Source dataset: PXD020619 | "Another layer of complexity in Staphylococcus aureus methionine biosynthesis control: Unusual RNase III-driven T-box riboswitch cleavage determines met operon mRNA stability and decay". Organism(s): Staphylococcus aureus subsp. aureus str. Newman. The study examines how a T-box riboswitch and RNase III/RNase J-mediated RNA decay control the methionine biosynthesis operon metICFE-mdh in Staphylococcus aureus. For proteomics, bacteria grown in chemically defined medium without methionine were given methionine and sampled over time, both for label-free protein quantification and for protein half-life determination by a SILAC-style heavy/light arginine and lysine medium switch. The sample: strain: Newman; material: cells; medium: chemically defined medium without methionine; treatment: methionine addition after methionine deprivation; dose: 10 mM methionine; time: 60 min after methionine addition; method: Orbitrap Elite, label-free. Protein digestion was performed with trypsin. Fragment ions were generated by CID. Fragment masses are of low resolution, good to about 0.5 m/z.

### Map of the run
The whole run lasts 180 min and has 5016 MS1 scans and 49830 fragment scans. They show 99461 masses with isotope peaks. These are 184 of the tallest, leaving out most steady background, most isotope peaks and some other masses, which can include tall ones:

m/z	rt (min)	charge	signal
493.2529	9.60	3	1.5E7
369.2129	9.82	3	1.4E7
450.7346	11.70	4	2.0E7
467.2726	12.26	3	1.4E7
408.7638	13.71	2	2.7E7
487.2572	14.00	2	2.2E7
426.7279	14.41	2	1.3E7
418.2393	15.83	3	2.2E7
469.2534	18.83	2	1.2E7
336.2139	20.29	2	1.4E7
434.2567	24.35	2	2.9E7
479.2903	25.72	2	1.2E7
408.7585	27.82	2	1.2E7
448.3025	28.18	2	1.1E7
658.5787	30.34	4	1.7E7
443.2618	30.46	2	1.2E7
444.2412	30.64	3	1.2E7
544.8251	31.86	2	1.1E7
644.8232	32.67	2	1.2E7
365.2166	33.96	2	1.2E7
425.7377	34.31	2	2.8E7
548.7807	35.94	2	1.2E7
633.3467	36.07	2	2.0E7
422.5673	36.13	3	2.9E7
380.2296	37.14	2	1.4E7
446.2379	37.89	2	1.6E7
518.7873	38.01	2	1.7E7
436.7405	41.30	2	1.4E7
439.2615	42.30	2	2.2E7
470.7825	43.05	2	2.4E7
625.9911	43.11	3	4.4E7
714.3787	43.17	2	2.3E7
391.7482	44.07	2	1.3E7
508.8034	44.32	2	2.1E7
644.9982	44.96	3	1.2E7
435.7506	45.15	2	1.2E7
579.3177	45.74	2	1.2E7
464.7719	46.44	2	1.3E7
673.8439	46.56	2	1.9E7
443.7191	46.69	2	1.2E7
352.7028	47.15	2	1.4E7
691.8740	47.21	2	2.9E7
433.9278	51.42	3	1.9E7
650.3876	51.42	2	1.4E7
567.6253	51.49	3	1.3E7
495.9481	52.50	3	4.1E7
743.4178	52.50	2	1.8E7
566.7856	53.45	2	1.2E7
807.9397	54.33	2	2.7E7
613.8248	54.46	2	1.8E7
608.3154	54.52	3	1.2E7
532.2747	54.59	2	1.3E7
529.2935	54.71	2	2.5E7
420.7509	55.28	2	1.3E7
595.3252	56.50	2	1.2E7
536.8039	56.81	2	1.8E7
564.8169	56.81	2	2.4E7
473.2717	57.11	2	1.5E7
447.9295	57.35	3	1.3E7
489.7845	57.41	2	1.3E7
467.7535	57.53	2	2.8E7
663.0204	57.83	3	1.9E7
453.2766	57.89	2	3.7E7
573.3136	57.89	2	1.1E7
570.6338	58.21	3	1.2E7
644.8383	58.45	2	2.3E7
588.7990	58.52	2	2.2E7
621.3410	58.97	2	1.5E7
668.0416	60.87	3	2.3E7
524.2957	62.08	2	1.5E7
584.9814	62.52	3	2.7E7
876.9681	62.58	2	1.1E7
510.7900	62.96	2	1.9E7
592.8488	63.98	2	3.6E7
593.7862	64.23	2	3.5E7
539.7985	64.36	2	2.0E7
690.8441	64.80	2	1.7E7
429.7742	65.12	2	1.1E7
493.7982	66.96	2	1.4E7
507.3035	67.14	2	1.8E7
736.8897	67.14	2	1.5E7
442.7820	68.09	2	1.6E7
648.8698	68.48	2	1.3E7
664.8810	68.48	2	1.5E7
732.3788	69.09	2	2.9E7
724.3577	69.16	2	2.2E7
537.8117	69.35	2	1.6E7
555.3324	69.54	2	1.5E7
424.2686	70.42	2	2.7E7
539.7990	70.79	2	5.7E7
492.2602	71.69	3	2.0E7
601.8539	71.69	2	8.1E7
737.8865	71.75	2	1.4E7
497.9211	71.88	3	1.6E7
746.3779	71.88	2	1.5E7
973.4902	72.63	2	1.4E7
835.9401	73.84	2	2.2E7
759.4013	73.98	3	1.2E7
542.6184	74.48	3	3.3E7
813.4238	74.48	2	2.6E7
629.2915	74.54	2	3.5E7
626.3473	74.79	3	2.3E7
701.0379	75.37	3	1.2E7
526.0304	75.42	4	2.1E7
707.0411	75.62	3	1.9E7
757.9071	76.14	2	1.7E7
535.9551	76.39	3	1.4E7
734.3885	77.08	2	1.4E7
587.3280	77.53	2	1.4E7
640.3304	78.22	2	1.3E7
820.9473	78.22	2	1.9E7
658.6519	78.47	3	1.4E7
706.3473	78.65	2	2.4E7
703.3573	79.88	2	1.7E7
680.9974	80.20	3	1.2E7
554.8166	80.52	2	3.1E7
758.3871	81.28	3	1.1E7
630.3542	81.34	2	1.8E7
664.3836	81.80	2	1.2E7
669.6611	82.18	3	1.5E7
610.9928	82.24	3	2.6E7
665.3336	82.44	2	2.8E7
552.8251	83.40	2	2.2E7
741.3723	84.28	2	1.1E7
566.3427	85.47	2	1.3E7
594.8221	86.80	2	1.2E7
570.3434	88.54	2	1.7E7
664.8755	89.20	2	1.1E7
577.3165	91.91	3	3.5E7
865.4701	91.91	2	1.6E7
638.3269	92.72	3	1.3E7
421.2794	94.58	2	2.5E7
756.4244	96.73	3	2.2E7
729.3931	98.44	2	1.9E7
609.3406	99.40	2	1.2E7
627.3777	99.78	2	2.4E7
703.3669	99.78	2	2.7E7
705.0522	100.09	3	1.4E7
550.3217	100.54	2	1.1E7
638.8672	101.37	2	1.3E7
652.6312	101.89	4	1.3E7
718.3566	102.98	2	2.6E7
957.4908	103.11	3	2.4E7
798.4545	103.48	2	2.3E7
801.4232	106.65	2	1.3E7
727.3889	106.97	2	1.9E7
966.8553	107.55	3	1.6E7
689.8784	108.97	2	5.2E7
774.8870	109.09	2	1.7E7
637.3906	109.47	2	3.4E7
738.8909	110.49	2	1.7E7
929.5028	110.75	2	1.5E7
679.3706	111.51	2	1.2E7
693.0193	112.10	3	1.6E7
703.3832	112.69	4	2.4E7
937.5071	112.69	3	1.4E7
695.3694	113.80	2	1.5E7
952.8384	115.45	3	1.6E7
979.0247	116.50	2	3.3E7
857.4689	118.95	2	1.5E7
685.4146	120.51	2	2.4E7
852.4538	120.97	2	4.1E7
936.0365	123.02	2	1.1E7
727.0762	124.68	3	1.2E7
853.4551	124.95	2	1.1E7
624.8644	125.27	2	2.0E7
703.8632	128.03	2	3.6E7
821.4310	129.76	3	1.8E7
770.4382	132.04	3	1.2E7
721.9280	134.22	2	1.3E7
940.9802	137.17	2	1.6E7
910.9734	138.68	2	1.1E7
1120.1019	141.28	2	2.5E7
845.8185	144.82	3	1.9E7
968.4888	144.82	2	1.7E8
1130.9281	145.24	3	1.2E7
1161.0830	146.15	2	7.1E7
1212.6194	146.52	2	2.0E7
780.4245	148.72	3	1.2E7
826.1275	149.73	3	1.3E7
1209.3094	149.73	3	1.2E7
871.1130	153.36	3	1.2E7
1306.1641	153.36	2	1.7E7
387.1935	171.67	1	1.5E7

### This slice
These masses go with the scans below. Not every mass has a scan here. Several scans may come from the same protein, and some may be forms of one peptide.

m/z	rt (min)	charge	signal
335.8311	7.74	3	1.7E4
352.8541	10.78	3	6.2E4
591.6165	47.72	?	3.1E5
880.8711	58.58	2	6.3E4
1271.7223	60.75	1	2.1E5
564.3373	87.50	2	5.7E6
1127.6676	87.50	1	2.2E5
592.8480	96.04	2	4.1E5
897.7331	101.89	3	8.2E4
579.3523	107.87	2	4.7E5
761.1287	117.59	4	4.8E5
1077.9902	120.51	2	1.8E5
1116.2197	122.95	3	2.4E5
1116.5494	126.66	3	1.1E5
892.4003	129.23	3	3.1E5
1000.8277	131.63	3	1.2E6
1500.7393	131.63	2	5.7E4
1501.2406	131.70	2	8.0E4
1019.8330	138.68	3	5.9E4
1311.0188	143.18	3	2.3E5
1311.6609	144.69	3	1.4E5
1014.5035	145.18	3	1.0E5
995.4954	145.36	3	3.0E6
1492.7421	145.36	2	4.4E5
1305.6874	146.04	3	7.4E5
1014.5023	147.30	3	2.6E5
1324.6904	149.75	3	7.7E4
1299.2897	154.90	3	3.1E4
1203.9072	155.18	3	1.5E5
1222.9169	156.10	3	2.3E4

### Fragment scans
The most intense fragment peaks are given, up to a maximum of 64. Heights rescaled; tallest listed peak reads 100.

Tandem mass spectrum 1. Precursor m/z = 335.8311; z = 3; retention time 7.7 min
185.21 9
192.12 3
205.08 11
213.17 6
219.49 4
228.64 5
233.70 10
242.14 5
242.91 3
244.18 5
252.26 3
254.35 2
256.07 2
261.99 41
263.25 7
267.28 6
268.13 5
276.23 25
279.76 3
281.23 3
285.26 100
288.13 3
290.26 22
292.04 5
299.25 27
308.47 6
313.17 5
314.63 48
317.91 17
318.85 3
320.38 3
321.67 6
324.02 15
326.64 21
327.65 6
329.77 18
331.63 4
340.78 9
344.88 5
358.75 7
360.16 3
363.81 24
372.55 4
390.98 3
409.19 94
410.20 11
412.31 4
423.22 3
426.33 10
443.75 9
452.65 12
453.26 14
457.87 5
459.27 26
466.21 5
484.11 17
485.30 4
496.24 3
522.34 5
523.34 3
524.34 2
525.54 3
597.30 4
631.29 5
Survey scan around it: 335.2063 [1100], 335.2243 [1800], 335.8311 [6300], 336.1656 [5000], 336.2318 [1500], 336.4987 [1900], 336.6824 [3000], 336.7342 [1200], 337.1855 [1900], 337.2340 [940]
Marked peaks:
409.19  y(3)
205.08  y(3) 2+
522.34  y(4)
340.78  y(6) 2+
452.65  y(8) 2+
484.11  b(5)
597.30  b(6)
299.25  b(6) 2+
233.70  b(5)-H2O 2+
290.26  b(6)-H2O 2+
363.81  b(7)-H2O 2+
261.99  y(2) or y(4) 2+
410.20  y(3) M+1
485.30  b(5) M+1
Likeliest peptide: TSHSAIM[+15.9949]SR, confident, 99%

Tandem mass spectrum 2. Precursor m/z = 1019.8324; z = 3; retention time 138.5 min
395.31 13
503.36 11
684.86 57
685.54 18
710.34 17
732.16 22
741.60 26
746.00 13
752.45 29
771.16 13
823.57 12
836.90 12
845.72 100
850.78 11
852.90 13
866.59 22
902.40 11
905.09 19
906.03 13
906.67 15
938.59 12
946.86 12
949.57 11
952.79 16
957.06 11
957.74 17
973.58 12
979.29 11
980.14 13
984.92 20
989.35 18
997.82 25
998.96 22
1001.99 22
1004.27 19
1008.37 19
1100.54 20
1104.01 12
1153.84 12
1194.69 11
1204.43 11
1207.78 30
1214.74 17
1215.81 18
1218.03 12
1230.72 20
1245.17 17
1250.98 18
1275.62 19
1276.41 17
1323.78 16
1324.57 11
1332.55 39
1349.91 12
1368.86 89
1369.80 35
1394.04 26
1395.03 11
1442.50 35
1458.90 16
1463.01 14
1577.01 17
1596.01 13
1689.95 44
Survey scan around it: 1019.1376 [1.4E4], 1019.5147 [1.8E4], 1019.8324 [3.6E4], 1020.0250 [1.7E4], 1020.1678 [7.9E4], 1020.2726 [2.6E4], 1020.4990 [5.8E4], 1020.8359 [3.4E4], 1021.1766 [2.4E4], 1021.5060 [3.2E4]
Marked peaks:
395.31  y(3)
752.45  y(6)
866.59  y(7)
1368.86  y(11)
684.86  y(11) 2+
741.60  y(12) 2+
1596.01  y(13)
980.14  y(16) 2+
1394.04  y(24) 2+
1349.91  b(12)
1463.01  b(13)
732.16  b(13) 2+
1577.01  b(14)
1689.95  b(15)
845.72  b(15) 2+
1153.84  b(20) 2+
1275.62  b(22) 2+
1332.55  b(23) 2+
1442.50  b(25) 2+
949.57  b(17)-H2O 2+
1369.80  y(11) M+1
Likeliest peptide: [+57.0215]-TLDIGGDKELSYLNLPEEM[+15.9949]NPFLGYR, unlikely, 25%; alternatively [+57.0215]-TLDIGGDKELSYLNLP[+15.9949]EEMNPFLGYR, unlikely, 25%; alternatively TLDIGGDK[+57.0215]ELSYLNLPEEM[+15.9949]NPFLGYR, unlikely, 5%

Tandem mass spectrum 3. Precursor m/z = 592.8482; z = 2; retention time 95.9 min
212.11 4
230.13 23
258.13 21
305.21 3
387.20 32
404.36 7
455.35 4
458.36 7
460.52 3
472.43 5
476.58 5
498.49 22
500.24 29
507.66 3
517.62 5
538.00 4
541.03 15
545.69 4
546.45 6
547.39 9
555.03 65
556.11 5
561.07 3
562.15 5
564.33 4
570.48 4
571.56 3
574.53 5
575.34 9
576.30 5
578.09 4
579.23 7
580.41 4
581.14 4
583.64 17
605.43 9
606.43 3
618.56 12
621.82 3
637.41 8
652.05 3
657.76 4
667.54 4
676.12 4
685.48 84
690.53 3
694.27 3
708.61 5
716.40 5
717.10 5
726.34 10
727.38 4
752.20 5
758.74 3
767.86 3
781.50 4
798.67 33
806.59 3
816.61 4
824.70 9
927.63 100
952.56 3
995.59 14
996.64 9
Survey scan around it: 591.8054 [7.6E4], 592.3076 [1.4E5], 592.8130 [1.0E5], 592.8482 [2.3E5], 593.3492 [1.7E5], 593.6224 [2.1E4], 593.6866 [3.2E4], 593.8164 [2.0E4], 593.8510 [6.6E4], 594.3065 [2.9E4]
Marked peaks:
305.21  y(3)
404.36  y(4)
685.48  y(7)
798.67  y(8)
927.63  y(9)
258.13  b(2)
387.20  b(3)
500.24  b(4)
570.48  y(6)-H2O
667.54  y(7)-H2O
472.43  a(4)
230.13  a(2) or y(2)-H2O
Likeliest peptide: [+57.0215]-SLEIPAIVGTK, likely, 65%

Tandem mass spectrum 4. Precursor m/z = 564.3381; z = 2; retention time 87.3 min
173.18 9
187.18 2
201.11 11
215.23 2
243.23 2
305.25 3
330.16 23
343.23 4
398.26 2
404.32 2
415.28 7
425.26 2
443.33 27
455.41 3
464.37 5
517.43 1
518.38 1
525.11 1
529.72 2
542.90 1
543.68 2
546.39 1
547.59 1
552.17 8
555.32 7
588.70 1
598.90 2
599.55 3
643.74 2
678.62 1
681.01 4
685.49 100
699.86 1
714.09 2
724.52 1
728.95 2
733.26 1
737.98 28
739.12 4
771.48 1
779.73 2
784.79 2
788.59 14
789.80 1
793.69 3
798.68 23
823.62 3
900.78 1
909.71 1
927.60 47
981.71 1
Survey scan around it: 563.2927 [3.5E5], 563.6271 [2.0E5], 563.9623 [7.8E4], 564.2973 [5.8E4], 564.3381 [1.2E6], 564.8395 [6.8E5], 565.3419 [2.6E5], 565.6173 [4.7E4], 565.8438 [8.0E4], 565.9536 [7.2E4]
Marked peaks:
305.25  y(3)
404.32  y(4)
685.49  y(7)
343.23  y(7) 2+
798.68  y(8)
927.60  y(9)
464.37  y(9) 2+
201.11  b(2)
330.16  b(3)
443.33  b(4)
724.52  b(7)
823.62  b(8)
455.41  y(9)-H2O 2+
173.18  a(2)
415.28  a(4)
555.32  parent-H2O 2+
Likeliest peptide: SLEIPAIVGTK, confident, 99%

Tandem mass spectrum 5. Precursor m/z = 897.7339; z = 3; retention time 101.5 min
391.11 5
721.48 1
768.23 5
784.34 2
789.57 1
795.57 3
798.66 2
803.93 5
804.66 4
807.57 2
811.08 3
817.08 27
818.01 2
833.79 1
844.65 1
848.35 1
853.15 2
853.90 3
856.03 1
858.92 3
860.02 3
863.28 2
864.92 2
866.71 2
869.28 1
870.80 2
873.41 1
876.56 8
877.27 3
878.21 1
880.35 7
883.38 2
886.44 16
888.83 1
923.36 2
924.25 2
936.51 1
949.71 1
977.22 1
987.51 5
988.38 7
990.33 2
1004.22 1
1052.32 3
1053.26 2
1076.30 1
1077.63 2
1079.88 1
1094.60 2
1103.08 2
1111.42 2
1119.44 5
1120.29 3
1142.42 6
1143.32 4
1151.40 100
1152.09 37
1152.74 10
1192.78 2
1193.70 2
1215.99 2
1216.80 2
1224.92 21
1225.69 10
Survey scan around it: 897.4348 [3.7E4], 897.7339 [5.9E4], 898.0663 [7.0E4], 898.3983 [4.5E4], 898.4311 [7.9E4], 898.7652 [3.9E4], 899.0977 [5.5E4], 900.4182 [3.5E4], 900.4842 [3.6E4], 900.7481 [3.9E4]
Marked peaks:
987.51  y(17) 2+
1052.32  y(18) 2+
1151.40  y(20) 2+
1224.92  y(21) 2+
817.08  y(21) 3+
391.11  b(3)
Likeliest peptide: DQM[+15.9949]PTEEEQFEAYKEVLEAM[+15.9949]GGK, confident, 99%

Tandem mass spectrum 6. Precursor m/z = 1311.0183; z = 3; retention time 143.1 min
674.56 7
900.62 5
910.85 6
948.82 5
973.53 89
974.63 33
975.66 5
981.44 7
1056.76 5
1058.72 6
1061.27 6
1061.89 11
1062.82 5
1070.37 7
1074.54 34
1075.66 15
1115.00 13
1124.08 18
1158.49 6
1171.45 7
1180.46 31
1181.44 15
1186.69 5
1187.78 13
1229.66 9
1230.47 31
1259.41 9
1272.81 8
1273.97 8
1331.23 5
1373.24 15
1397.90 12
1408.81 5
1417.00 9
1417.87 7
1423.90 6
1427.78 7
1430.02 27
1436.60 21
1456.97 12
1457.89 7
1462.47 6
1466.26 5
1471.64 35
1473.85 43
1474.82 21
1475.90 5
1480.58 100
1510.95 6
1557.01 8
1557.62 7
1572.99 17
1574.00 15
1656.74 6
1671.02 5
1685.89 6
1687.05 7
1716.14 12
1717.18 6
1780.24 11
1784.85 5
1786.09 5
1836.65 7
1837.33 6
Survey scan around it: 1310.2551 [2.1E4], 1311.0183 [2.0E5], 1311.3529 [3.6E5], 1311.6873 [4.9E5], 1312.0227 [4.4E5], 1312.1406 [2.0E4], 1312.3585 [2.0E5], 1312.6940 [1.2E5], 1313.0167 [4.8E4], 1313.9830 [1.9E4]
Marked peaks:
674.56  y(6)
973.53  y(9)
1187.78  y(11)
1417.00  y(13)
1473.85  y(14)
1572.99  y(15)
1685.89  y(16)
1557.01  y(29) 2+
948.82  b(9)
1061.89  b(10)
1456.97  b(14)
981.44  b(18) 2+
1124.08  b(21) 2+
1180.46  b(22) 2+
1056.76  y(10)-H2O
1115.00  b(21)-H2O 2+
1171.45  b(22)-H2O 2+
1671.02  b(32)-H2O 2+
1074.54  y(10) or b(20) 2+
974.63  y(9) M+1
1062.82  b(10) M+1
1417.87  y(13) M+1
1457.89  b(14) M+1
1474.82  y(14) M+1
1574.00  y(15) M+1
1687.05  y(16) M+1
Likeliest peptide: VLSHILGVELPNPSM[+15.9949]IDESVVIVGNDLTPSDTAQLNK, probable, 90%

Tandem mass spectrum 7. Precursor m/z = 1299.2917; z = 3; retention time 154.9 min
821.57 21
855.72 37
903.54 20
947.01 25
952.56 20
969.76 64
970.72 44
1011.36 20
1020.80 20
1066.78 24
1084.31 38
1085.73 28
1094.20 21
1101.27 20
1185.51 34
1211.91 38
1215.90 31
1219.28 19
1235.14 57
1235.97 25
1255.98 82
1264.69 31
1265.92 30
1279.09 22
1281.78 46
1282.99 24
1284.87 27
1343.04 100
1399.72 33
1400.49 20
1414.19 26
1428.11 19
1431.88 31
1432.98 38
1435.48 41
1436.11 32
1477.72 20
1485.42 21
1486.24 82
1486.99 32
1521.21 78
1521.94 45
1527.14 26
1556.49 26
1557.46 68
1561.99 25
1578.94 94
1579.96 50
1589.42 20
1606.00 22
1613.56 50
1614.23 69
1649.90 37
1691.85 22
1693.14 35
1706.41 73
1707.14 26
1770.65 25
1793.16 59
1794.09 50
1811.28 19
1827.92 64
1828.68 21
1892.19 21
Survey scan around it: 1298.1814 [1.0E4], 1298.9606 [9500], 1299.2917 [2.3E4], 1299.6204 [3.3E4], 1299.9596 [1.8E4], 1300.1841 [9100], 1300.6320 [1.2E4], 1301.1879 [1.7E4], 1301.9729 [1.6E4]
Marked peaks:
970.72  y(7)
1085.73  y(8)
1432.98  y(11)
1579.96  y(12)
1693.14  y(13)
1794.09  y(14)
1020.80  y(16) 2+
1435.48  y(24) 2+
1614.23  y(28) 2+
1706.41  y(30) 2+
1827.92  y(32) 2+
1219.28  y(32) 3+
1892.19  y(33) 2+
1211.91  b(12)
1428.11  b(14)
1527.14  b(15)
1561.99  y(12)-H2O
855.72  y(6) or b(8)
Likeliest peptide: IKNENANAATALTDVTTQFVTIFESMDN[+0.9840]EYMKER, possible, 60%; alternatively IKNENANAATALTDVTTQ[+0.9840]FVTIFESMDNEYMKER, unlikely, 10%

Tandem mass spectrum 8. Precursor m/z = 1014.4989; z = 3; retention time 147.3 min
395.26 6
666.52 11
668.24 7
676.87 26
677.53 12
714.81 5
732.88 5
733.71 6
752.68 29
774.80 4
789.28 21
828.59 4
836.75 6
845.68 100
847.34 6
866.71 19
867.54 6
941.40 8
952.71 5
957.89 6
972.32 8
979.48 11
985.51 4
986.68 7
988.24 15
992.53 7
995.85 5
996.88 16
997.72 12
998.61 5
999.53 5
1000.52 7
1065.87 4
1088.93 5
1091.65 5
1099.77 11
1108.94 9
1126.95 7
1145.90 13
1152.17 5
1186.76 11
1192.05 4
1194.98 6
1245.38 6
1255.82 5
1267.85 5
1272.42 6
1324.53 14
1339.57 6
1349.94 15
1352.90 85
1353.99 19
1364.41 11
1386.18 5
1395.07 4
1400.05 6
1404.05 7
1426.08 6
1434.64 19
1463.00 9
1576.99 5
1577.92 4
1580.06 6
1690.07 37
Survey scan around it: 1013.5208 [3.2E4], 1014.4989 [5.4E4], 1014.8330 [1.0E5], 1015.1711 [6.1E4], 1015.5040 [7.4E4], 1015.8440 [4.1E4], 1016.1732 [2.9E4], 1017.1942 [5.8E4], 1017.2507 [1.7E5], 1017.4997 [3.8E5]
Marked peaks:
752.68  y(6)
866.71  y(7)
997.72  y(8)
1255.82  y(10)
1352.90  y(11)
733.71  y(12) 2+
1580.06  y(13)
847.34  y(14) 2+
972.32  y(16) 2+
986.68  b(9)
1099.77  b(10)
1186.76  b(11)
1349.94  b(12)
1463.00  b(13)
1576.99  b(14)
789.28  b(14) 2+
1690.07  b(15)
845.68  b(15) 2+
1088.93  b(19) 2+
1145.90  b(20) 2+
1267.85  b(22) 2+
1324.53  b(23) 2+
1434.64  b(25) 2+
666.52  b(12)-H2O 2+
836.75  b(15)-H2O 2+
867.54  y(7) M+1
998.61  y(8) M+1
1353.99  y(11) M+1
1577.92  b(14) M+1
Likeliest peptide: [+57.0215]-TLDIGGDKELSYLNLPEEMNPFLGYR, unlikely, 30%; alternatively TLDIGGDK[+57.0215]ELSYLNLPEEMNPFLGYR, unlikely, 15%; alternatively TLDIGGD[+57.0215]KELSYLNLPEEMNPFLGYR, unlikely, 5%; alternatively TLD[+57.0215]IGGDKELSYLNLPEEMNPFLGYR, unlikely, 5%

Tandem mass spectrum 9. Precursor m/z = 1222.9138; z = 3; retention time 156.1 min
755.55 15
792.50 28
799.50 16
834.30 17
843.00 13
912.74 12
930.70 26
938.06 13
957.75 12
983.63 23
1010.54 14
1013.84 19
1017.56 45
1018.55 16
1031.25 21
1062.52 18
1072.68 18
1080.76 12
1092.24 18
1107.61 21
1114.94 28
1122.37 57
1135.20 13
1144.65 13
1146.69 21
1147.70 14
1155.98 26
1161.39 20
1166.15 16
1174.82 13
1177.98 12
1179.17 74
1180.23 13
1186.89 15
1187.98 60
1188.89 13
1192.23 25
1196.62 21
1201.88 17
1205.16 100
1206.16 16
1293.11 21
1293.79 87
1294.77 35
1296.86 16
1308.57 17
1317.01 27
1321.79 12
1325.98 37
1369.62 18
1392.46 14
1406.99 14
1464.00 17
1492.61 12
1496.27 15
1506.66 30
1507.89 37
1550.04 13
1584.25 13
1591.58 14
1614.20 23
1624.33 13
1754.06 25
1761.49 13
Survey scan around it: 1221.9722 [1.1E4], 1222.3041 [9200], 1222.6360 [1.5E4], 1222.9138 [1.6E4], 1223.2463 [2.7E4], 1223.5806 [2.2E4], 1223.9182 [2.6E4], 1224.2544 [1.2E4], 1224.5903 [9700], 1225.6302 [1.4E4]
Marked peaks:
799.50  y(6)
930.70  y(7)
1017.56  y(8)
1146.69  y(9)
1293.79  y(10)
1406.99  y(11)
1507.89  y(12)
1754.06  y(14)
1092.24  y(18) 2+
1506.66  y(27) 2+
912.74  b(8)
983.63  b(9)
1155.98  b(11)
843.00  b(16) 2+
957.75  b(18) 2+
1031.25  b(19) 2+
1080.76  b(20) 2+
1187.98  b(22) 2+
1325.98  b(24) 2+
1492.61  b(27) 2+
1614.20  b(29) 2+
834.30  b(16)-H2O 2+
1122.37  b(21)-H2O 2+
1317.01  b(24)-H2O 2+
1369.62  b(25) 2+ or y(24)-H2O 2+
1018.55  y(8) M+1
1147.70  y(9) M+1
1294.77  y(10) M+1
Likeliest peptide: [+57.0215]-IKNENANAATALTDVTTQFVTIFESMDNEYMK, unlikely, 25%; alternatively IK[+57.0215]NENANAATALTDVTTQFVTIFESMDNEYMK, unlikely, 15%; alternatively IKNE[+57.0215]NANAATALTDVTTQFVTIFESMDNEYMK, unlikely, 5%

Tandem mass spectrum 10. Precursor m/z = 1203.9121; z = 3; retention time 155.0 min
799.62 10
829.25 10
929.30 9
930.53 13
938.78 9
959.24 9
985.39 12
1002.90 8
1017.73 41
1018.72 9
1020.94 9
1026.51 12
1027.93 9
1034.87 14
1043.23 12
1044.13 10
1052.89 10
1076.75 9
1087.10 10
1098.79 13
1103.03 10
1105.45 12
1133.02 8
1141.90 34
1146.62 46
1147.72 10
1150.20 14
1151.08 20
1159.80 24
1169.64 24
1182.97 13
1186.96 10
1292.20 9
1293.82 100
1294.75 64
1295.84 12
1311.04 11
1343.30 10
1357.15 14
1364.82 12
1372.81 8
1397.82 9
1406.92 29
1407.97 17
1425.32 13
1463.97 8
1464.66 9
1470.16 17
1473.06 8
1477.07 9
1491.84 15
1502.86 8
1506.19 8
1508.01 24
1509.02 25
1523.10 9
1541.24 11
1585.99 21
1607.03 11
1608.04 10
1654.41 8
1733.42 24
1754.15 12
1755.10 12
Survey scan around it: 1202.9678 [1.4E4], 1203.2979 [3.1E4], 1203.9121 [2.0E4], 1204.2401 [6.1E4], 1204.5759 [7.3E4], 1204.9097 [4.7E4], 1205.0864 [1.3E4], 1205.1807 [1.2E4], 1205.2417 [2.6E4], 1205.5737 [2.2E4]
Marked peaks:
799.62  y(6)
930.53  y(7)
1017.73  y(8)
1146.62  y(9)
1293.82  y(10)
1406.92  y(11)
1508.01  y(12)
1607.03  y(13)
1754.15  y(14)
1027.93  b(10)
1098.79  b(11)
929.30  b(18) 2+
1002.90  b(19) 2+
1103.03  b(21) 2+
1463.97  b(27) 2+
1509.02  b(15)-H2O
1018.72  y(8) M+1
1147.72  y(9) M+1
1294.75  y(10) M+1
1407.97  y(11) M+1
1608.04  y(13) M+1
1755.10  y(14) M+1
Likeliest peptide: IKNENANAATALTDVTTQFVTIFESMDNEYMK, probable, 90%

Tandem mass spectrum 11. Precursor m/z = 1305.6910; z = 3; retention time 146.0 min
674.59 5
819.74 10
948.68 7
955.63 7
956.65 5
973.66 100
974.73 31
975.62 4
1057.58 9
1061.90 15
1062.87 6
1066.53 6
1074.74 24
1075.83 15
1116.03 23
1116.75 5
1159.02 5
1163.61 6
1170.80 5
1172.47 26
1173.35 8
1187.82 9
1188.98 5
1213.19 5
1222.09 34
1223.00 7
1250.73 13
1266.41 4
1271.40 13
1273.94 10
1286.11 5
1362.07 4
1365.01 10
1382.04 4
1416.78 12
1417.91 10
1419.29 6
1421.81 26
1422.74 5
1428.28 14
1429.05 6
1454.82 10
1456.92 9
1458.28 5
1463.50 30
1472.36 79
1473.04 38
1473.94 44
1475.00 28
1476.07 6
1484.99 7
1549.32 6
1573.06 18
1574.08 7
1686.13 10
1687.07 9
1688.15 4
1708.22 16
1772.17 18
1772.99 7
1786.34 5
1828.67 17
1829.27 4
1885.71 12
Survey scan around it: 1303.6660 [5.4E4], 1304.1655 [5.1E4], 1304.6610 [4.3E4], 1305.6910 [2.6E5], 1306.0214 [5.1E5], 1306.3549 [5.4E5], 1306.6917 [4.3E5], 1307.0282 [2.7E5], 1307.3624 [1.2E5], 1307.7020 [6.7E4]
Relative to scan 6, this peptide measures about 15.98 Da lighter. The peaks in common include that scan's b(10), y(6), y(9), y(11), y(13), y(14), y(15) and y(16). Shifted by that mass, divided by the ion's charge: that scan's b(21) 2+ to 1116.03, b(22) 2+ to 1172.47.
Marked peaks:
674.59  y(6)
973.66  y(9)
1074.74  y(10)
1187.82  y(11)
1416.78  y(13)
1473.94  y(14)
1573.06  y(15)
1686.13  y(16)
1273.94  y(24) 2+
819.74  b(8)
948.68  b(9)
1061.90  b(10)
1159.02  b(11)
1066.53  b(20) 2+
1116.03  b(21) 2+
1172.47  b(22) 2+
1222.09  b(23) 2+
1365.01  b(26) 2+
955.63  y(9)-H2O
1170.80  y(11)-NH3
1456.92  b(14) or y(14)-NH3
974.73  y(9) M+1
1062.87  b(10) M+1
1075.83  y(10) M+1
1188.98  y(11) M+1
1417.91  y(13) M+1
1475.00  y(14) M+1
1574.08  y(15) M+1
1687.07  y(16) M+1
Likeliest peptide: VLSHILGVELPNPSMIDESVVIVGNDLTPSDTAQLNK, probable, 90%

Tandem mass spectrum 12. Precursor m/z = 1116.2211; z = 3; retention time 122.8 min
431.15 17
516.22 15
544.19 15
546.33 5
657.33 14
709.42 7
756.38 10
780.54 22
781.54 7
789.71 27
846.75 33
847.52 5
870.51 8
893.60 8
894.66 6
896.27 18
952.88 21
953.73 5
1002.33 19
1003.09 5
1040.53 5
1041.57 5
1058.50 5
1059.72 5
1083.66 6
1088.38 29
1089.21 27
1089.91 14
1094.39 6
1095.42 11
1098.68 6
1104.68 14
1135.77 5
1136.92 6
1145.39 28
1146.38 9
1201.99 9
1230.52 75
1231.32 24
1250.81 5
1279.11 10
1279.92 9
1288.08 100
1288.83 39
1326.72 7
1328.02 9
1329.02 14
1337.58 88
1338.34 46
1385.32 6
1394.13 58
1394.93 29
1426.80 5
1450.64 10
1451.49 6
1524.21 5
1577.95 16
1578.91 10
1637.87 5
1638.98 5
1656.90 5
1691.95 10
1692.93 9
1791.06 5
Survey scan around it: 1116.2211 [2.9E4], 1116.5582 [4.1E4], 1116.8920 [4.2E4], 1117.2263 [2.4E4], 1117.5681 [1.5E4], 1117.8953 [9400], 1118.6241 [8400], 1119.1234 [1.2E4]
Marked peaks:
546.33  y(4)
709.42  y(5)
780.54  y(6)
893.60  y(7)
1135.77  y(9)
1250.81  y(10)
789.71  y(13) 2+
1691.95  y(14)
846.75  y(14) 2+
1791.06  y(15)
896.27  y(15) 2+
952.88  y(16) 2+
1002.33  y(17) 2+
1059.72  y(18) 2+
1088.38  y(19) 2+
1145.39  y(20) 2+
1201.99  y(21) 2+
1230.52  y(22) 2+
1288.08  y(23) 2+
1337.58  y(24) 2+
1394.13  y(25) 2+
1450.64  y(26) 2+
1058.50  b(10)
431.15  b(4)-NH3
544.19  b(5)-NH3
657.33  b(6)-NH3
756.38  b(7)-NH3
870.51  b(8)-H2O
1041.57  b(10)-NH3
1326.72  b(13)-H2O
1426.80  b(14)-NH3
1637.87  b(16)-H2O
1279.11  y(23)-NH3 2+ or y(23)-H2O 2+
1577.95  y(13) or b(29)-H2O 2+
781.54  y(6) M+1
1638.98  b(16)-H2O M+1
1692.93  y(14) M+1
Likeliest peptide: QGDM[+15.9949]IIVDGLNGDVIVNPTEDELIAYQDKR, confident, 99%

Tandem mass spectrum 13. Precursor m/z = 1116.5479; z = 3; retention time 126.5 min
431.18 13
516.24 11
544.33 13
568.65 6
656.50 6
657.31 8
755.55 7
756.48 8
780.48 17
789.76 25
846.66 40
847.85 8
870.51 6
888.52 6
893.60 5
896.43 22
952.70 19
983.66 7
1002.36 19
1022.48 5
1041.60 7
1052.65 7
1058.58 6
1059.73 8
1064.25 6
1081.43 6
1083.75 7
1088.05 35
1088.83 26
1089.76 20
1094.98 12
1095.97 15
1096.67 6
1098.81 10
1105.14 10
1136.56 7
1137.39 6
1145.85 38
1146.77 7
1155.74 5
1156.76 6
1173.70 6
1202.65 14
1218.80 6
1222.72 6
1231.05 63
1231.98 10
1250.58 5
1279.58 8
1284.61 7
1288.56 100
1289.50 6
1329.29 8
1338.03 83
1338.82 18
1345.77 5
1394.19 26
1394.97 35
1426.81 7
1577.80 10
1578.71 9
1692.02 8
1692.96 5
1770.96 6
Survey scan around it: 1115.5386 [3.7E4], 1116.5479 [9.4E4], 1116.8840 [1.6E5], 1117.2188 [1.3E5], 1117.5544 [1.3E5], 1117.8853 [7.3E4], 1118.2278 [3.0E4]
Relative to scan 12, the neutral mass is about 0.98 Da heavier. Recurring here: scan 12's y(16) 2+, y(17) 2+, y(18) 2+, y(19) 2+, y(20) 2+, y(23) 2+, y(24) 2+ and y(25) 2+.
Marked peaks:
780.48  y(6)
893.60  y(7)
1250.58  y(10)
1577.80  y(13)
789.76  y(13) 2+
1692.02  y(14)
846.66  y(14) 2+
896.43  y(15) 2+
952.70  y(16) 2+
1002.36  y(17) 2+
1059.73  y(18) 2+
1088.05  y(19) 2+
1145.85  y(20) 2+
1231.05  y(22) 2+
1288.56  y(23) 2+
1338.03  y(24) 2+
1394.19  y(25) 2+
888.52  b(8)
1058.58  b(10)
1173.70  b(11)
1345.77  b(13)
1770.96  b(17)
1284.61  b(24) 2+
1136.56  y(20)-H2O 2+
431.18  b(4)-NH3
544.33  b(5)-NH3
657.31  b(6)-NH3
756.48  b(7)-NH3
870.51  b(8)-H2O
1279.58  y(23)-NH3 2+ or y(23)-H2O 2+
1578.71  y(13) M+1
1692.96  y(14) M+1
Likeliest peptide: QGDM[+15.9949]IIVDGLN[+0.9840]GDVIVNPTEDELIAYQDKR, likely, 70%; alternatively QGDM[+15.9949]IIVDGLNGDVIVN[+0.9840]PTEDELIAYQDKR, unlikely, 15%

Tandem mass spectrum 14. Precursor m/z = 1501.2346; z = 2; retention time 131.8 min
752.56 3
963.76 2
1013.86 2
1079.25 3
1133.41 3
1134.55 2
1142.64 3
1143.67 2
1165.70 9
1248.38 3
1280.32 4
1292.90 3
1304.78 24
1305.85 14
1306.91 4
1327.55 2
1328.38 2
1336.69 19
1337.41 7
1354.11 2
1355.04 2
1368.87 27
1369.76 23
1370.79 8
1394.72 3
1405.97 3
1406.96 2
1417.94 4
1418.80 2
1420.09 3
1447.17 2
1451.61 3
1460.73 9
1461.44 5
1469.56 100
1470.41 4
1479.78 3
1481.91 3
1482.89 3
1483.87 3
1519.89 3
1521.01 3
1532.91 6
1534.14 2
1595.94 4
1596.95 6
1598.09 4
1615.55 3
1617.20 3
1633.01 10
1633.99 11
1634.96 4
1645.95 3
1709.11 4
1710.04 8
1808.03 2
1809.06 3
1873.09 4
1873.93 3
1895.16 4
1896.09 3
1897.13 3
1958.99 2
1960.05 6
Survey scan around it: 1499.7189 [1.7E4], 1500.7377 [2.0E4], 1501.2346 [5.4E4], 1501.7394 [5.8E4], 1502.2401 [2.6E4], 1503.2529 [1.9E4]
Marked peaks:
752.56  y(6)
1142.64  y(9)
1368.87  y(11)
1481.91  y(12)
1596.95  y(13)
1710.04  y(14)
1873.09  y(15)
1960.05  y(16)
1165.70  y(19) 2+
1280.32  y(22) 2+
1336.69  y(23) 2+
1292.90  b(12)
1405.97  b(13)
1143.67  y(9) M+1
1369.76  y(11) M+1
1406.96  b(13) M+1
1482.89  y(12) M+1
1598.09  y(13) M+1
1873.93  y(15) M+1
Likeliest peptide: TLDIGGDKELSYLN[+0.9840]LPEEM[+15.9949]NPFLGYR, possible, 50%; alternatively TLDIGGDKELSYLNLPEEM[+15.9949]N[+0.9840]PFLGYR, unlikely, 35%

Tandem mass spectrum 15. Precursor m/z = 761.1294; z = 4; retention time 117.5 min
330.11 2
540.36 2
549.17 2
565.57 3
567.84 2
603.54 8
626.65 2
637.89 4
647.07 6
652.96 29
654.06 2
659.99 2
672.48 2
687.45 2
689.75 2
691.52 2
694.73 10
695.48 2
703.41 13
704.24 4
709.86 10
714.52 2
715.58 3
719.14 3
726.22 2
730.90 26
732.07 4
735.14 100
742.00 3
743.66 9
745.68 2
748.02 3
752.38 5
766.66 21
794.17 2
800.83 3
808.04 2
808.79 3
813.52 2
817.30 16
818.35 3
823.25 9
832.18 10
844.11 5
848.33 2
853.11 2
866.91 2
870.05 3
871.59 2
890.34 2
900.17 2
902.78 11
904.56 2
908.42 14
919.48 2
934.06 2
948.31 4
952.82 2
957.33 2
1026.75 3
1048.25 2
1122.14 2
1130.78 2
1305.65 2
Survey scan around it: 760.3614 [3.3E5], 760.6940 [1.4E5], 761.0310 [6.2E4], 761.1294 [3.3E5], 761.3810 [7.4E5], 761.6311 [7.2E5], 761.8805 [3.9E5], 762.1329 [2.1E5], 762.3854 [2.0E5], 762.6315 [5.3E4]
Marked peaks:
752.38  y(6)
330.11  b(3)
647.07  b(12) 2+
703.41  b(13) 2+
817.30  b(15) 2+
823.25  y(20)-H2O 3+
694.73  b(13)-H2O 2+ or b(13)-NH3 2+
Likeliest peptide: TLDIGGDKELSYLNLPEE[+57.0215]MNPFLGYR, unlikely, 15%; alternatively TLDIGGDKELSYLNLPE[+57.0215]EMNPFLGYR, unlikely, 15%; alternatively TLDIGGDKELSYLNLPEEM[+57.0215]NPFLGYR, unlikely, 10%

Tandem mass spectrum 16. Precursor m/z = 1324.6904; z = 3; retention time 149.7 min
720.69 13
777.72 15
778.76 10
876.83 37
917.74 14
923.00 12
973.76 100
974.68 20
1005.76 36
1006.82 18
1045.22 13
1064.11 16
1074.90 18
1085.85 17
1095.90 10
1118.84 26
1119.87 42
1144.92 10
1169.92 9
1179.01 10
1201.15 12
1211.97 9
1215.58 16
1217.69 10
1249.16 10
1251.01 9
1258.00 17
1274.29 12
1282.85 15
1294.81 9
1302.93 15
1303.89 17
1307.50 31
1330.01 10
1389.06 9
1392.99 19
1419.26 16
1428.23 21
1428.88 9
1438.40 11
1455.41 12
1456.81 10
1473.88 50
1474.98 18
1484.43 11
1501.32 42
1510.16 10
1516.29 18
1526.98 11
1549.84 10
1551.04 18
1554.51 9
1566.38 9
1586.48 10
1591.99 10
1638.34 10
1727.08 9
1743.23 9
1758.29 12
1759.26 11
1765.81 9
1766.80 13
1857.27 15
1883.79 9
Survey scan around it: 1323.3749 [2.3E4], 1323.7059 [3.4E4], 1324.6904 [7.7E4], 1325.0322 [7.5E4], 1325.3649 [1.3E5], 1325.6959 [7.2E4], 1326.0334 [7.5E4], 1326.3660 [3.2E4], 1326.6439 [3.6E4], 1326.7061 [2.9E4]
Marked peaks:
973.76  y(9)
1074.90  y(10)
1302.93  y(12)
1473.88  y(14)
1484.43  y(28) 2+
720.69  b(6)
777.72  b(7)
1005.76  b(9)
1118.84  b(10)
1330.01  b(12)
1758.29  b(16)
1045.22  b(19) 2+
1169.92  y(11)-H2O
1085.85  b(20)-H2O 2+
876.83  y(8) or b(8)
974.68  y(9) M+1
1006.82  b(9) M+1
1474.98  y(14) M+1
1759.26  b(16) M+1
Likeliest peptide: [+57.0215]-VLSHILGVELPNPSMIDESVVIVGNDLTPSDTAQLNK, unlikely, 30%; alternatively VLSH[+57.0215]ILGVELPNPSMIDESVVIVGNDLTPSDTAQLNK, unlikely, 5%

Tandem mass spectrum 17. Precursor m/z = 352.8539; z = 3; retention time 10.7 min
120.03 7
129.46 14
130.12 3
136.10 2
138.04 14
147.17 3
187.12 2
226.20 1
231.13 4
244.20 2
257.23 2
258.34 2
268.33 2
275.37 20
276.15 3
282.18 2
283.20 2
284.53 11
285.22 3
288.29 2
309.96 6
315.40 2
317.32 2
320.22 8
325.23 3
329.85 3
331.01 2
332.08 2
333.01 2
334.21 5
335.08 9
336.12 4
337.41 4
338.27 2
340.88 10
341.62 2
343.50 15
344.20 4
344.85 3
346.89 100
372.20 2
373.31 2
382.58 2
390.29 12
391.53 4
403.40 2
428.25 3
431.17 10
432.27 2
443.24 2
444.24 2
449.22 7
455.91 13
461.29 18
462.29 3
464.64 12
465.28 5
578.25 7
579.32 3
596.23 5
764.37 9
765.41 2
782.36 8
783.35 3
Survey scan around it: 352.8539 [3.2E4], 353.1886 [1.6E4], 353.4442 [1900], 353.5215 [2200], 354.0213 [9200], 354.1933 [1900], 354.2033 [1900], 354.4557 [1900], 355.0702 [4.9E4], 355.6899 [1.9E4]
Marked peaks:
147.17  y(1)
275.37  y(2)
138.04  y(2) 2+
390.29  y(3)
461.29  y(4)
231.13  y(4) 2+
464.64  y(7) 2+
449.22  b(3)
596.23  b(4)
334.21  b(5) 2+
782.36  b(6)
455.91  b(7) 2+
130.12  y(1)-NH3
257.23  y(2)-H2O
431.17  b(3)-H2O
578.25  b(4)-H2O
764.37  b(6)-H2O
346.89  parent-H2O 3+
120.03  Imm-F
462.29  y(4) M+1
579.32  b(4)-H2O M+1
765.41  b(6)-H2O M+1
783.35  b(6) M+1
Likeliest peptide: ERYFADKK, confident, 99%

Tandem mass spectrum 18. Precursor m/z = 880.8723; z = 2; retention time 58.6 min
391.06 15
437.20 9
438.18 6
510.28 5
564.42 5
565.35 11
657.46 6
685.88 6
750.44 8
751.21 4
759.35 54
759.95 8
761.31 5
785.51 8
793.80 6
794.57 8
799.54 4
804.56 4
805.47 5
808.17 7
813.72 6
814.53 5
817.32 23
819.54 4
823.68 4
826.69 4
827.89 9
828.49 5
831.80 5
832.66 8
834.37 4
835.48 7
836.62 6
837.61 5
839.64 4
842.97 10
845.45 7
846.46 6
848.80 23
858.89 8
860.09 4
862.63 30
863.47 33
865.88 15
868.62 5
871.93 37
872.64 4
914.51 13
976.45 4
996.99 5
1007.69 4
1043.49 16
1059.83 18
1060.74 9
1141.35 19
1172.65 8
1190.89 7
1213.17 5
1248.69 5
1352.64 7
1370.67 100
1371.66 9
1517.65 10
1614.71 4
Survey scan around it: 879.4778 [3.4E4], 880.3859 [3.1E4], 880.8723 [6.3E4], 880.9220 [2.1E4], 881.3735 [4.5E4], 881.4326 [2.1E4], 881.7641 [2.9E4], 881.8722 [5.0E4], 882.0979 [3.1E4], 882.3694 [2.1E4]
Against scan 5, this peptide measures about 930.45 Da lighter. The peaks in common include scan 5's b(3). Moved by the same mass, divided by the ion's charge: that scan's y(20) 2+ to 685.88 (y(11) 2+ here), y(21) 2+ to 759.35 (y(12) 2+ here).
Marked peaks:
510.28  y(4)
657.46  y(5)
785.51  y(6)
914.51  y(7)
1043.49  y(8)
1172.65  y(9)
1370.67  y(11)
685.88  y(11) 2+
1517.65  y(12)
759.35  y(12) 2+
391.06  b(3)
976.45  b(8)
1614.71  b(13)
750.44  y(12)-H2O 2+
871.93  parent-H2O 2+
1371.66  y(11) M+1
Likeliest peptide: DQM[+15.9949]PTEEEQFEAYK, confident, 99%

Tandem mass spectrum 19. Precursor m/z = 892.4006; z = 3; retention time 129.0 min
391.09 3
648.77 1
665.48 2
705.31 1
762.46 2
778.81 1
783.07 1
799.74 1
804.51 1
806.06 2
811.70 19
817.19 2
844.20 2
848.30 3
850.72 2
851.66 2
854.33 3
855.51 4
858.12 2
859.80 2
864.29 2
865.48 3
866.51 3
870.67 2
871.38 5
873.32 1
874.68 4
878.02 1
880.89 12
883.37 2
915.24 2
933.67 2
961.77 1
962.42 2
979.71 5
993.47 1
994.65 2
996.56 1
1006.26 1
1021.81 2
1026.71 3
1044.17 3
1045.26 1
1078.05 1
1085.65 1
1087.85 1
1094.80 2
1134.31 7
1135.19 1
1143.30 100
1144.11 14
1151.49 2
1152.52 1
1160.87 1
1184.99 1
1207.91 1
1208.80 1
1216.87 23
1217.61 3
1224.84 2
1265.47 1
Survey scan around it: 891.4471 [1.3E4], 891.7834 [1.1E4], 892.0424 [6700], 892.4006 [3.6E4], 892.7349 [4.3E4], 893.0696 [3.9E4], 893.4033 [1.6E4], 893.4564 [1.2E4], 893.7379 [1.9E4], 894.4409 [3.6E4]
Compared with scan 5, the neutral mass is about 16.00 Da lighter. Recurring here: scan 5's b(3). Shifted by that mass, divided by the ion's charge: that scan's y(17) 2+ to 979.71, y(18) 2+ to 1044.17, y(20) 2+ to 1143.30, y(21) 2+ to 1216.87, y(21) 3+ to 811.70.
Marked peaks:
915.24  y(16) 2+
979.71  y(17) 2+
1044.17  y(18) 2+
1094.80  y(19) 2+
1143.30  y(20) 2+
1216.87  y(21) 2+
811.70  y(21) 3+
854.33  y(22) 3+
391.09  b(3)
Likeliest peptide: DQM[+15.9949]PTEEEQFEAYKEVLEAMGGK, confident, 99%

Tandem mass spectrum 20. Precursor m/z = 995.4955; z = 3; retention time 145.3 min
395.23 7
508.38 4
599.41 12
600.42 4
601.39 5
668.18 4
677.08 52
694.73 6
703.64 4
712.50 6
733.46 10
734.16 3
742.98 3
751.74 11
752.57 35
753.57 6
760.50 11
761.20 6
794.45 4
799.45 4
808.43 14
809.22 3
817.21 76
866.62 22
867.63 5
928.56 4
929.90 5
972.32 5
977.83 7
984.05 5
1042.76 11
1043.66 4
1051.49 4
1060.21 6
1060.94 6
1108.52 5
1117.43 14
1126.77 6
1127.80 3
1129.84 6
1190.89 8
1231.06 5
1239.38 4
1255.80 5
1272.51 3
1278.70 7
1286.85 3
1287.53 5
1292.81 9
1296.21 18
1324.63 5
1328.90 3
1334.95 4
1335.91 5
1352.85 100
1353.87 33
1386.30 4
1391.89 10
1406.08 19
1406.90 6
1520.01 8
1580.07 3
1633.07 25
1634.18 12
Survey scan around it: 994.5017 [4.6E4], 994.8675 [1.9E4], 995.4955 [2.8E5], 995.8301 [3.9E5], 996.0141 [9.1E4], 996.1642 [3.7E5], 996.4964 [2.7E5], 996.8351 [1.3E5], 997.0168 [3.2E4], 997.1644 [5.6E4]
Marked peaks:
508.38  y(4)
752.57  y(6)
866.62  y(7)
1126.77  y(9)
1255.80  y(10)
1352.85  y(11)
677.08  y(11) 2+
733.46  y(12) 2+
1580.07  y(13)
928.56  y(15) 2+
972.32  y(16) 2+
1042.76  b(10)
1129.84  b(11)
1292.81  b(12)
703.64  b(13) 2+
1520.01  b(14)
760.50  b(14) 2+
1633.07  b(15)
817.21  b(15) 2+
1060.21  b(19) 2+
1117.43  b(20) 2+
1239.38  b(22) 2+
1406.08  b(25) 2+
751.74  b(14)-H2O 2+
1286.85  b(23)-H2O 2+
753.57  y(6) M+1
867.63  y(7) M+1
1043.66  b(10) M+1
1127.80  y(9) M+1
1353.87  y(11) M+1
1634.18  b(15) M+1
Likeliest peptide: TLDIGGDKELSYLNLPEEMNPFLGYR, confident, 99%

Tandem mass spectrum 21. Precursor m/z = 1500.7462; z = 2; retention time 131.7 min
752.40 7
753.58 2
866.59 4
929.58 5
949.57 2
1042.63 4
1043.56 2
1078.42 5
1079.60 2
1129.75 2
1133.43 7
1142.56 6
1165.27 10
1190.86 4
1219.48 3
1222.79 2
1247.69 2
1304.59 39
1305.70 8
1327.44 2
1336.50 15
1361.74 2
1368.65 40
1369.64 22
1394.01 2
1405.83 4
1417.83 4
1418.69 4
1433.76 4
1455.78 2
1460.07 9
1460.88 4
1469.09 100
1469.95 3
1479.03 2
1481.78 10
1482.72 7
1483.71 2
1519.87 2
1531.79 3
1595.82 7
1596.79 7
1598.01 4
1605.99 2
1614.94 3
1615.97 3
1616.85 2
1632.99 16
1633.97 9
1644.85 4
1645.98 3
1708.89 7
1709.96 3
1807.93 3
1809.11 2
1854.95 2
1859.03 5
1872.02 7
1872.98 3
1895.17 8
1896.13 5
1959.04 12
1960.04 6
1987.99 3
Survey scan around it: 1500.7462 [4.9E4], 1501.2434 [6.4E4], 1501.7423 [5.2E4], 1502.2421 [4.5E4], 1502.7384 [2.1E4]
Relative to scan 20, the neutral mass is about 16.01 Da heavier. Shared peaks include that scan's b(10), b(11), b(14), b(15), y(6) and y(7). Shifted by that mass: scan 20's y(9) to 1142.56, y(11) to 1368.65, y(13) to 1595.82.
Marked peaks:
752.40  y(6)
866.59  y(7)
1142.56  y(9)
1368.65  y(11)
1481.78  y(12)
1595.82  y(13)
1708.89  y(14)
1872.02  y(15)
1959.04  y(16)
1165.27  y(19) 2+
1336.50  y(23) 2+
929.58  b(9)
1042.63  b(10)
1129.75  b(11)
1405.83  b(13)
1519.87  b(14)
1632.99  b(15)
1859.03  b(17)
1987.99  b(18)
1854.95  y(15)-NH3
1614.94  b(15)-H2O
753.58  y(6) M+1
1043.56  b(10) M+1
1369.64  y(11) M+1
1482.72  y(12) M+1
1596.79  y(13) M+1
1633.97  b(15) M+1
1709.96  y(14) M+1
1872.98  y(15) M+1
Likeliest peptide: TLDIGGDKELSYLNLPEEM[+15.9949]NPFLGYR, probable, 90%

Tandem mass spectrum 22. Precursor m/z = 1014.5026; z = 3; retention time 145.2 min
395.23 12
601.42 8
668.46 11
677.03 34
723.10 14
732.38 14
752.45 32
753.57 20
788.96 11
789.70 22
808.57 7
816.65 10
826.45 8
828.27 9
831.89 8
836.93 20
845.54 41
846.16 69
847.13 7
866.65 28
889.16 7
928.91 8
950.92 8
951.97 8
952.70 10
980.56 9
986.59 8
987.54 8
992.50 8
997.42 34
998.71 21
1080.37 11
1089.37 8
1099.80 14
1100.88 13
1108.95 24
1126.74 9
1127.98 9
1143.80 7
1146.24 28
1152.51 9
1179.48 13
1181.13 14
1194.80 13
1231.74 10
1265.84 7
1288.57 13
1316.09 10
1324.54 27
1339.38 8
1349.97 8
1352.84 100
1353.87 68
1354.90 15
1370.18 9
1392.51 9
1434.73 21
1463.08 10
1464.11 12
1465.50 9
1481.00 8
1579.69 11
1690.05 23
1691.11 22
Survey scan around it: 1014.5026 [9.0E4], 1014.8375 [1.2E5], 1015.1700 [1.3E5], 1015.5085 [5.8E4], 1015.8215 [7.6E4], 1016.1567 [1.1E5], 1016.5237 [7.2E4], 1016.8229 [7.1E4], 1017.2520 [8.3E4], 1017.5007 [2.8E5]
Marked peaks:
395.23  y(3)
752.45  y(6)
866.65  y(7)
997.42  y(8)
1126.74  y(9)
677.03  y(11) 2+
928.91  y(15) 2+
986.59  b(9)
1099.80  b(10)
1349.97  b(12)
1463.08  b(13)
788.96  b(14) 2+
1690.05  b(15)
845.54  b(15) 2+
1324.54  b(23) 2+
980.56  y(8)-NH3
723.10  b(13)-H2O 2+
1352.84  y(11) or b(24) 2+
753.57  y(6) M+1
1691.11  b(15) M+1
Likeliest peptide: [+57.0215]-TLDIGGDKELSYLNLPEEMNPFLGYR, unlikely, 25%; alternatively TLDIGGDK[+57.0215]ELSYLNLPEEMNPFLGYR, unlikely, 5%

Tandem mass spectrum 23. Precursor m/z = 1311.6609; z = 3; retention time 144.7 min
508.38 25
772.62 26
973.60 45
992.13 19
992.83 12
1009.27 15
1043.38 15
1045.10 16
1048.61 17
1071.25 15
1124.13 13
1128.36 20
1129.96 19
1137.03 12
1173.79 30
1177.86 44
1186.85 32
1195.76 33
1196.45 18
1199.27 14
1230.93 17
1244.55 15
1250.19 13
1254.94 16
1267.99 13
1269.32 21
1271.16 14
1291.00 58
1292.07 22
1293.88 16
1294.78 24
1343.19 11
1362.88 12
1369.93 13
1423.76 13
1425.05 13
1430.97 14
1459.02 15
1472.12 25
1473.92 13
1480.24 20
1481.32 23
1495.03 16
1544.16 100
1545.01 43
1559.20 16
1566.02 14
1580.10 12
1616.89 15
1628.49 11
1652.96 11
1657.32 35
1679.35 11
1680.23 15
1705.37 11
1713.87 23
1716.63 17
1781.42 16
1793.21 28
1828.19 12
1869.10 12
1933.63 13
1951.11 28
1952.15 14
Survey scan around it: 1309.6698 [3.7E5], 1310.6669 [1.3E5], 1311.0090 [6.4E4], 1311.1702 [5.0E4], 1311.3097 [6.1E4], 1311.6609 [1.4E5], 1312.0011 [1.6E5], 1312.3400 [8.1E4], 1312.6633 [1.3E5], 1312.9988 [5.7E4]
Marked peaks:
508.38  y(4)
1048.61  y(10)
1177.86  y(11)
1291.00  y(12)
1544.16  y(15)
992.13  y(19) 2+
1071.25  y(21) 2+
1559.20  y(31) 2+
1716.63  y(34) 2+
973.60  b(10)
1423.76  b(14)
1495.03  b(15)
1566.02  b(16)
1680.23  b(17)
1793.21  b(18)
1951.11  b(20)
1195.76  b(24) 2+
1244.55  b(25) 2+
1628.49  b(33) 2+
1472.12  y(29)-H2O 2+
1186.85  b(24)-H2O 2+
1369.93  b(28)-H2O 2+
1292.07  y(12) M+1
1545.01  y(15) M+1
1952.15  b(20) M+1
Likeliest peptide: DADTVTVDGVHAELAANIGTPNDLPGVIENGAQGIGLYR, probable, 90%

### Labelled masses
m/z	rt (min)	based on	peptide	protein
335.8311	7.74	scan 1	TSHSAIM[+15.9949]SR	ptsI
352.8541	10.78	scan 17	ERYFADKK	ptsI
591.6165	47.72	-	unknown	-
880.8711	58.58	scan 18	DQM[+15.9949]PTEEEQFEAYK	ptsI
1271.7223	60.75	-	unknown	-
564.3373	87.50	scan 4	SLEIPAIVGTK	ptsI
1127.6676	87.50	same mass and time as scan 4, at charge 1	SLEIPAIVGTK	ptsI
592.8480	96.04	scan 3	[+57.0215]-SLEIPAIVGTK (uncertain)	ptsI, if the peptide is right
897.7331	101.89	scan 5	DQM[+15.9949]PTEEEQFEAYKEVLEAM[+15.9949]GGK	ptsI
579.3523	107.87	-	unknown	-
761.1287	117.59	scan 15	TLDIGGDKELSYLNLPEE[+57.0215]MNPFLGYR (only a guess)	ptsI, if the peptide is right
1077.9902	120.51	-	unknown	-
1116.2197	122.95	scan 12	QGDM[+15.9949]IIVDGLNGDVIVNPTEDELIAYQDKR	ptsI
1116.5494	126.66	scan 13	QGDM[+15.9949]IIVDGLN[+0.9840]GDVIVNPTEDELIAYQDKR (site uncertain)	ptsI
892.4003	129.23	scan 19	DQM[+15.9949]PTEEEQFEAYKEVLEAMGGK	ptsI
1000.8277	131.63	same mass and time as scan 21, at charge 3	TLDIGGDKELSYLNLPEEM[+15.9949]NPFLGYR	ptsI
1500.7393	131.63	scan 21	TLDIGGDKELSYLNLPEEM[+15.9949]NPFLGYR	ptsI
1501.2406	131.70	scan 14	TLDIGGDKELSYLN[+0.9840]LPEEM[+15.9949]NPFLGYR (uncertain)	ptsI
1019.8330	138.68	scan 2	[+57.0215]-TLDIGGDKELSYLNLPEEM[+15.9949]NPFLGYR (only a guess)	ptsI, if the peptide is right
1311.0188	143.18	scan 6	VLSHILGVELPNPSM[+15.9949]IDESVVIVGNDLTPSDTAQLNK	ptsI
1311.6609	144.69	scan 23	DADTVTVDGVHAELAANIGTPNDLPGVIENGAQGIGLYR	ptsI
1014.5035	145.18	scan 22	[+57.0215]-TLDIGGDKELSYLNLPEEMNPFLGYR (only a guess)	ptsI, if the peptide is right
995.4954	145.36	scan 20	TLDIGGDKELSYLNLPEEMNPFLGYR	ptsI
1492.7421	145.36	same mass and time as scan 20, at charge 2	TLDIGGDKELSYLNLPEEMNPFLGYR	ptsI
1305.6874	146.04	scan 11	VLSHILGVELPNPSMIDESVVIVGNDLTPSDTAQLNK	ptsI
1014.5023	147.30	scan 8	[+57.0215]-TLDIGGDKELSYLNLPEEMNPFLGYR (only a guess)	ptsI, if the peptide is right
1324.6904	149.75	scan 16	[+57.0215]-VLSHILGVELPNPSMIDESVVIVGNDLTPSDTAQLNK (only a guess)	ptsI, if the peptide is right
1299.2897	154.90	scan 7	IKNENANAATALTDVTTQFVTIFESMDN[+0.9840]EYMKER (uncertain)	ptsI, if the peptide is right
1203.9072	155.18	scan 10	IKNENANAATALTDVTTQFVTIFESMDNEYMK	ptsI
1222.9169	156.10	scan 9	[+57.0215]-IKNENANAATALTDVTTQFVTIFESMDNEYMK (only a guess)	ptsI, if the peptide is right

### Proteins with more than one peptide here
- Scans 1, 4, 5, 6, 10, 11, 12, 13, 14, 17, 18, 19, 20, 21 and 23: 10 peptides of Phosphoenolpyruvate-protein phosphotransferase (ptsI, P51183). These scans cover residues 95-126, 139-175, 189-208, 216-253, 260-298, 307-329 and 335-360 of its 572 residues. Scans 2, 3, 7, 8, 9, 15, 16 and 22 may belong here too.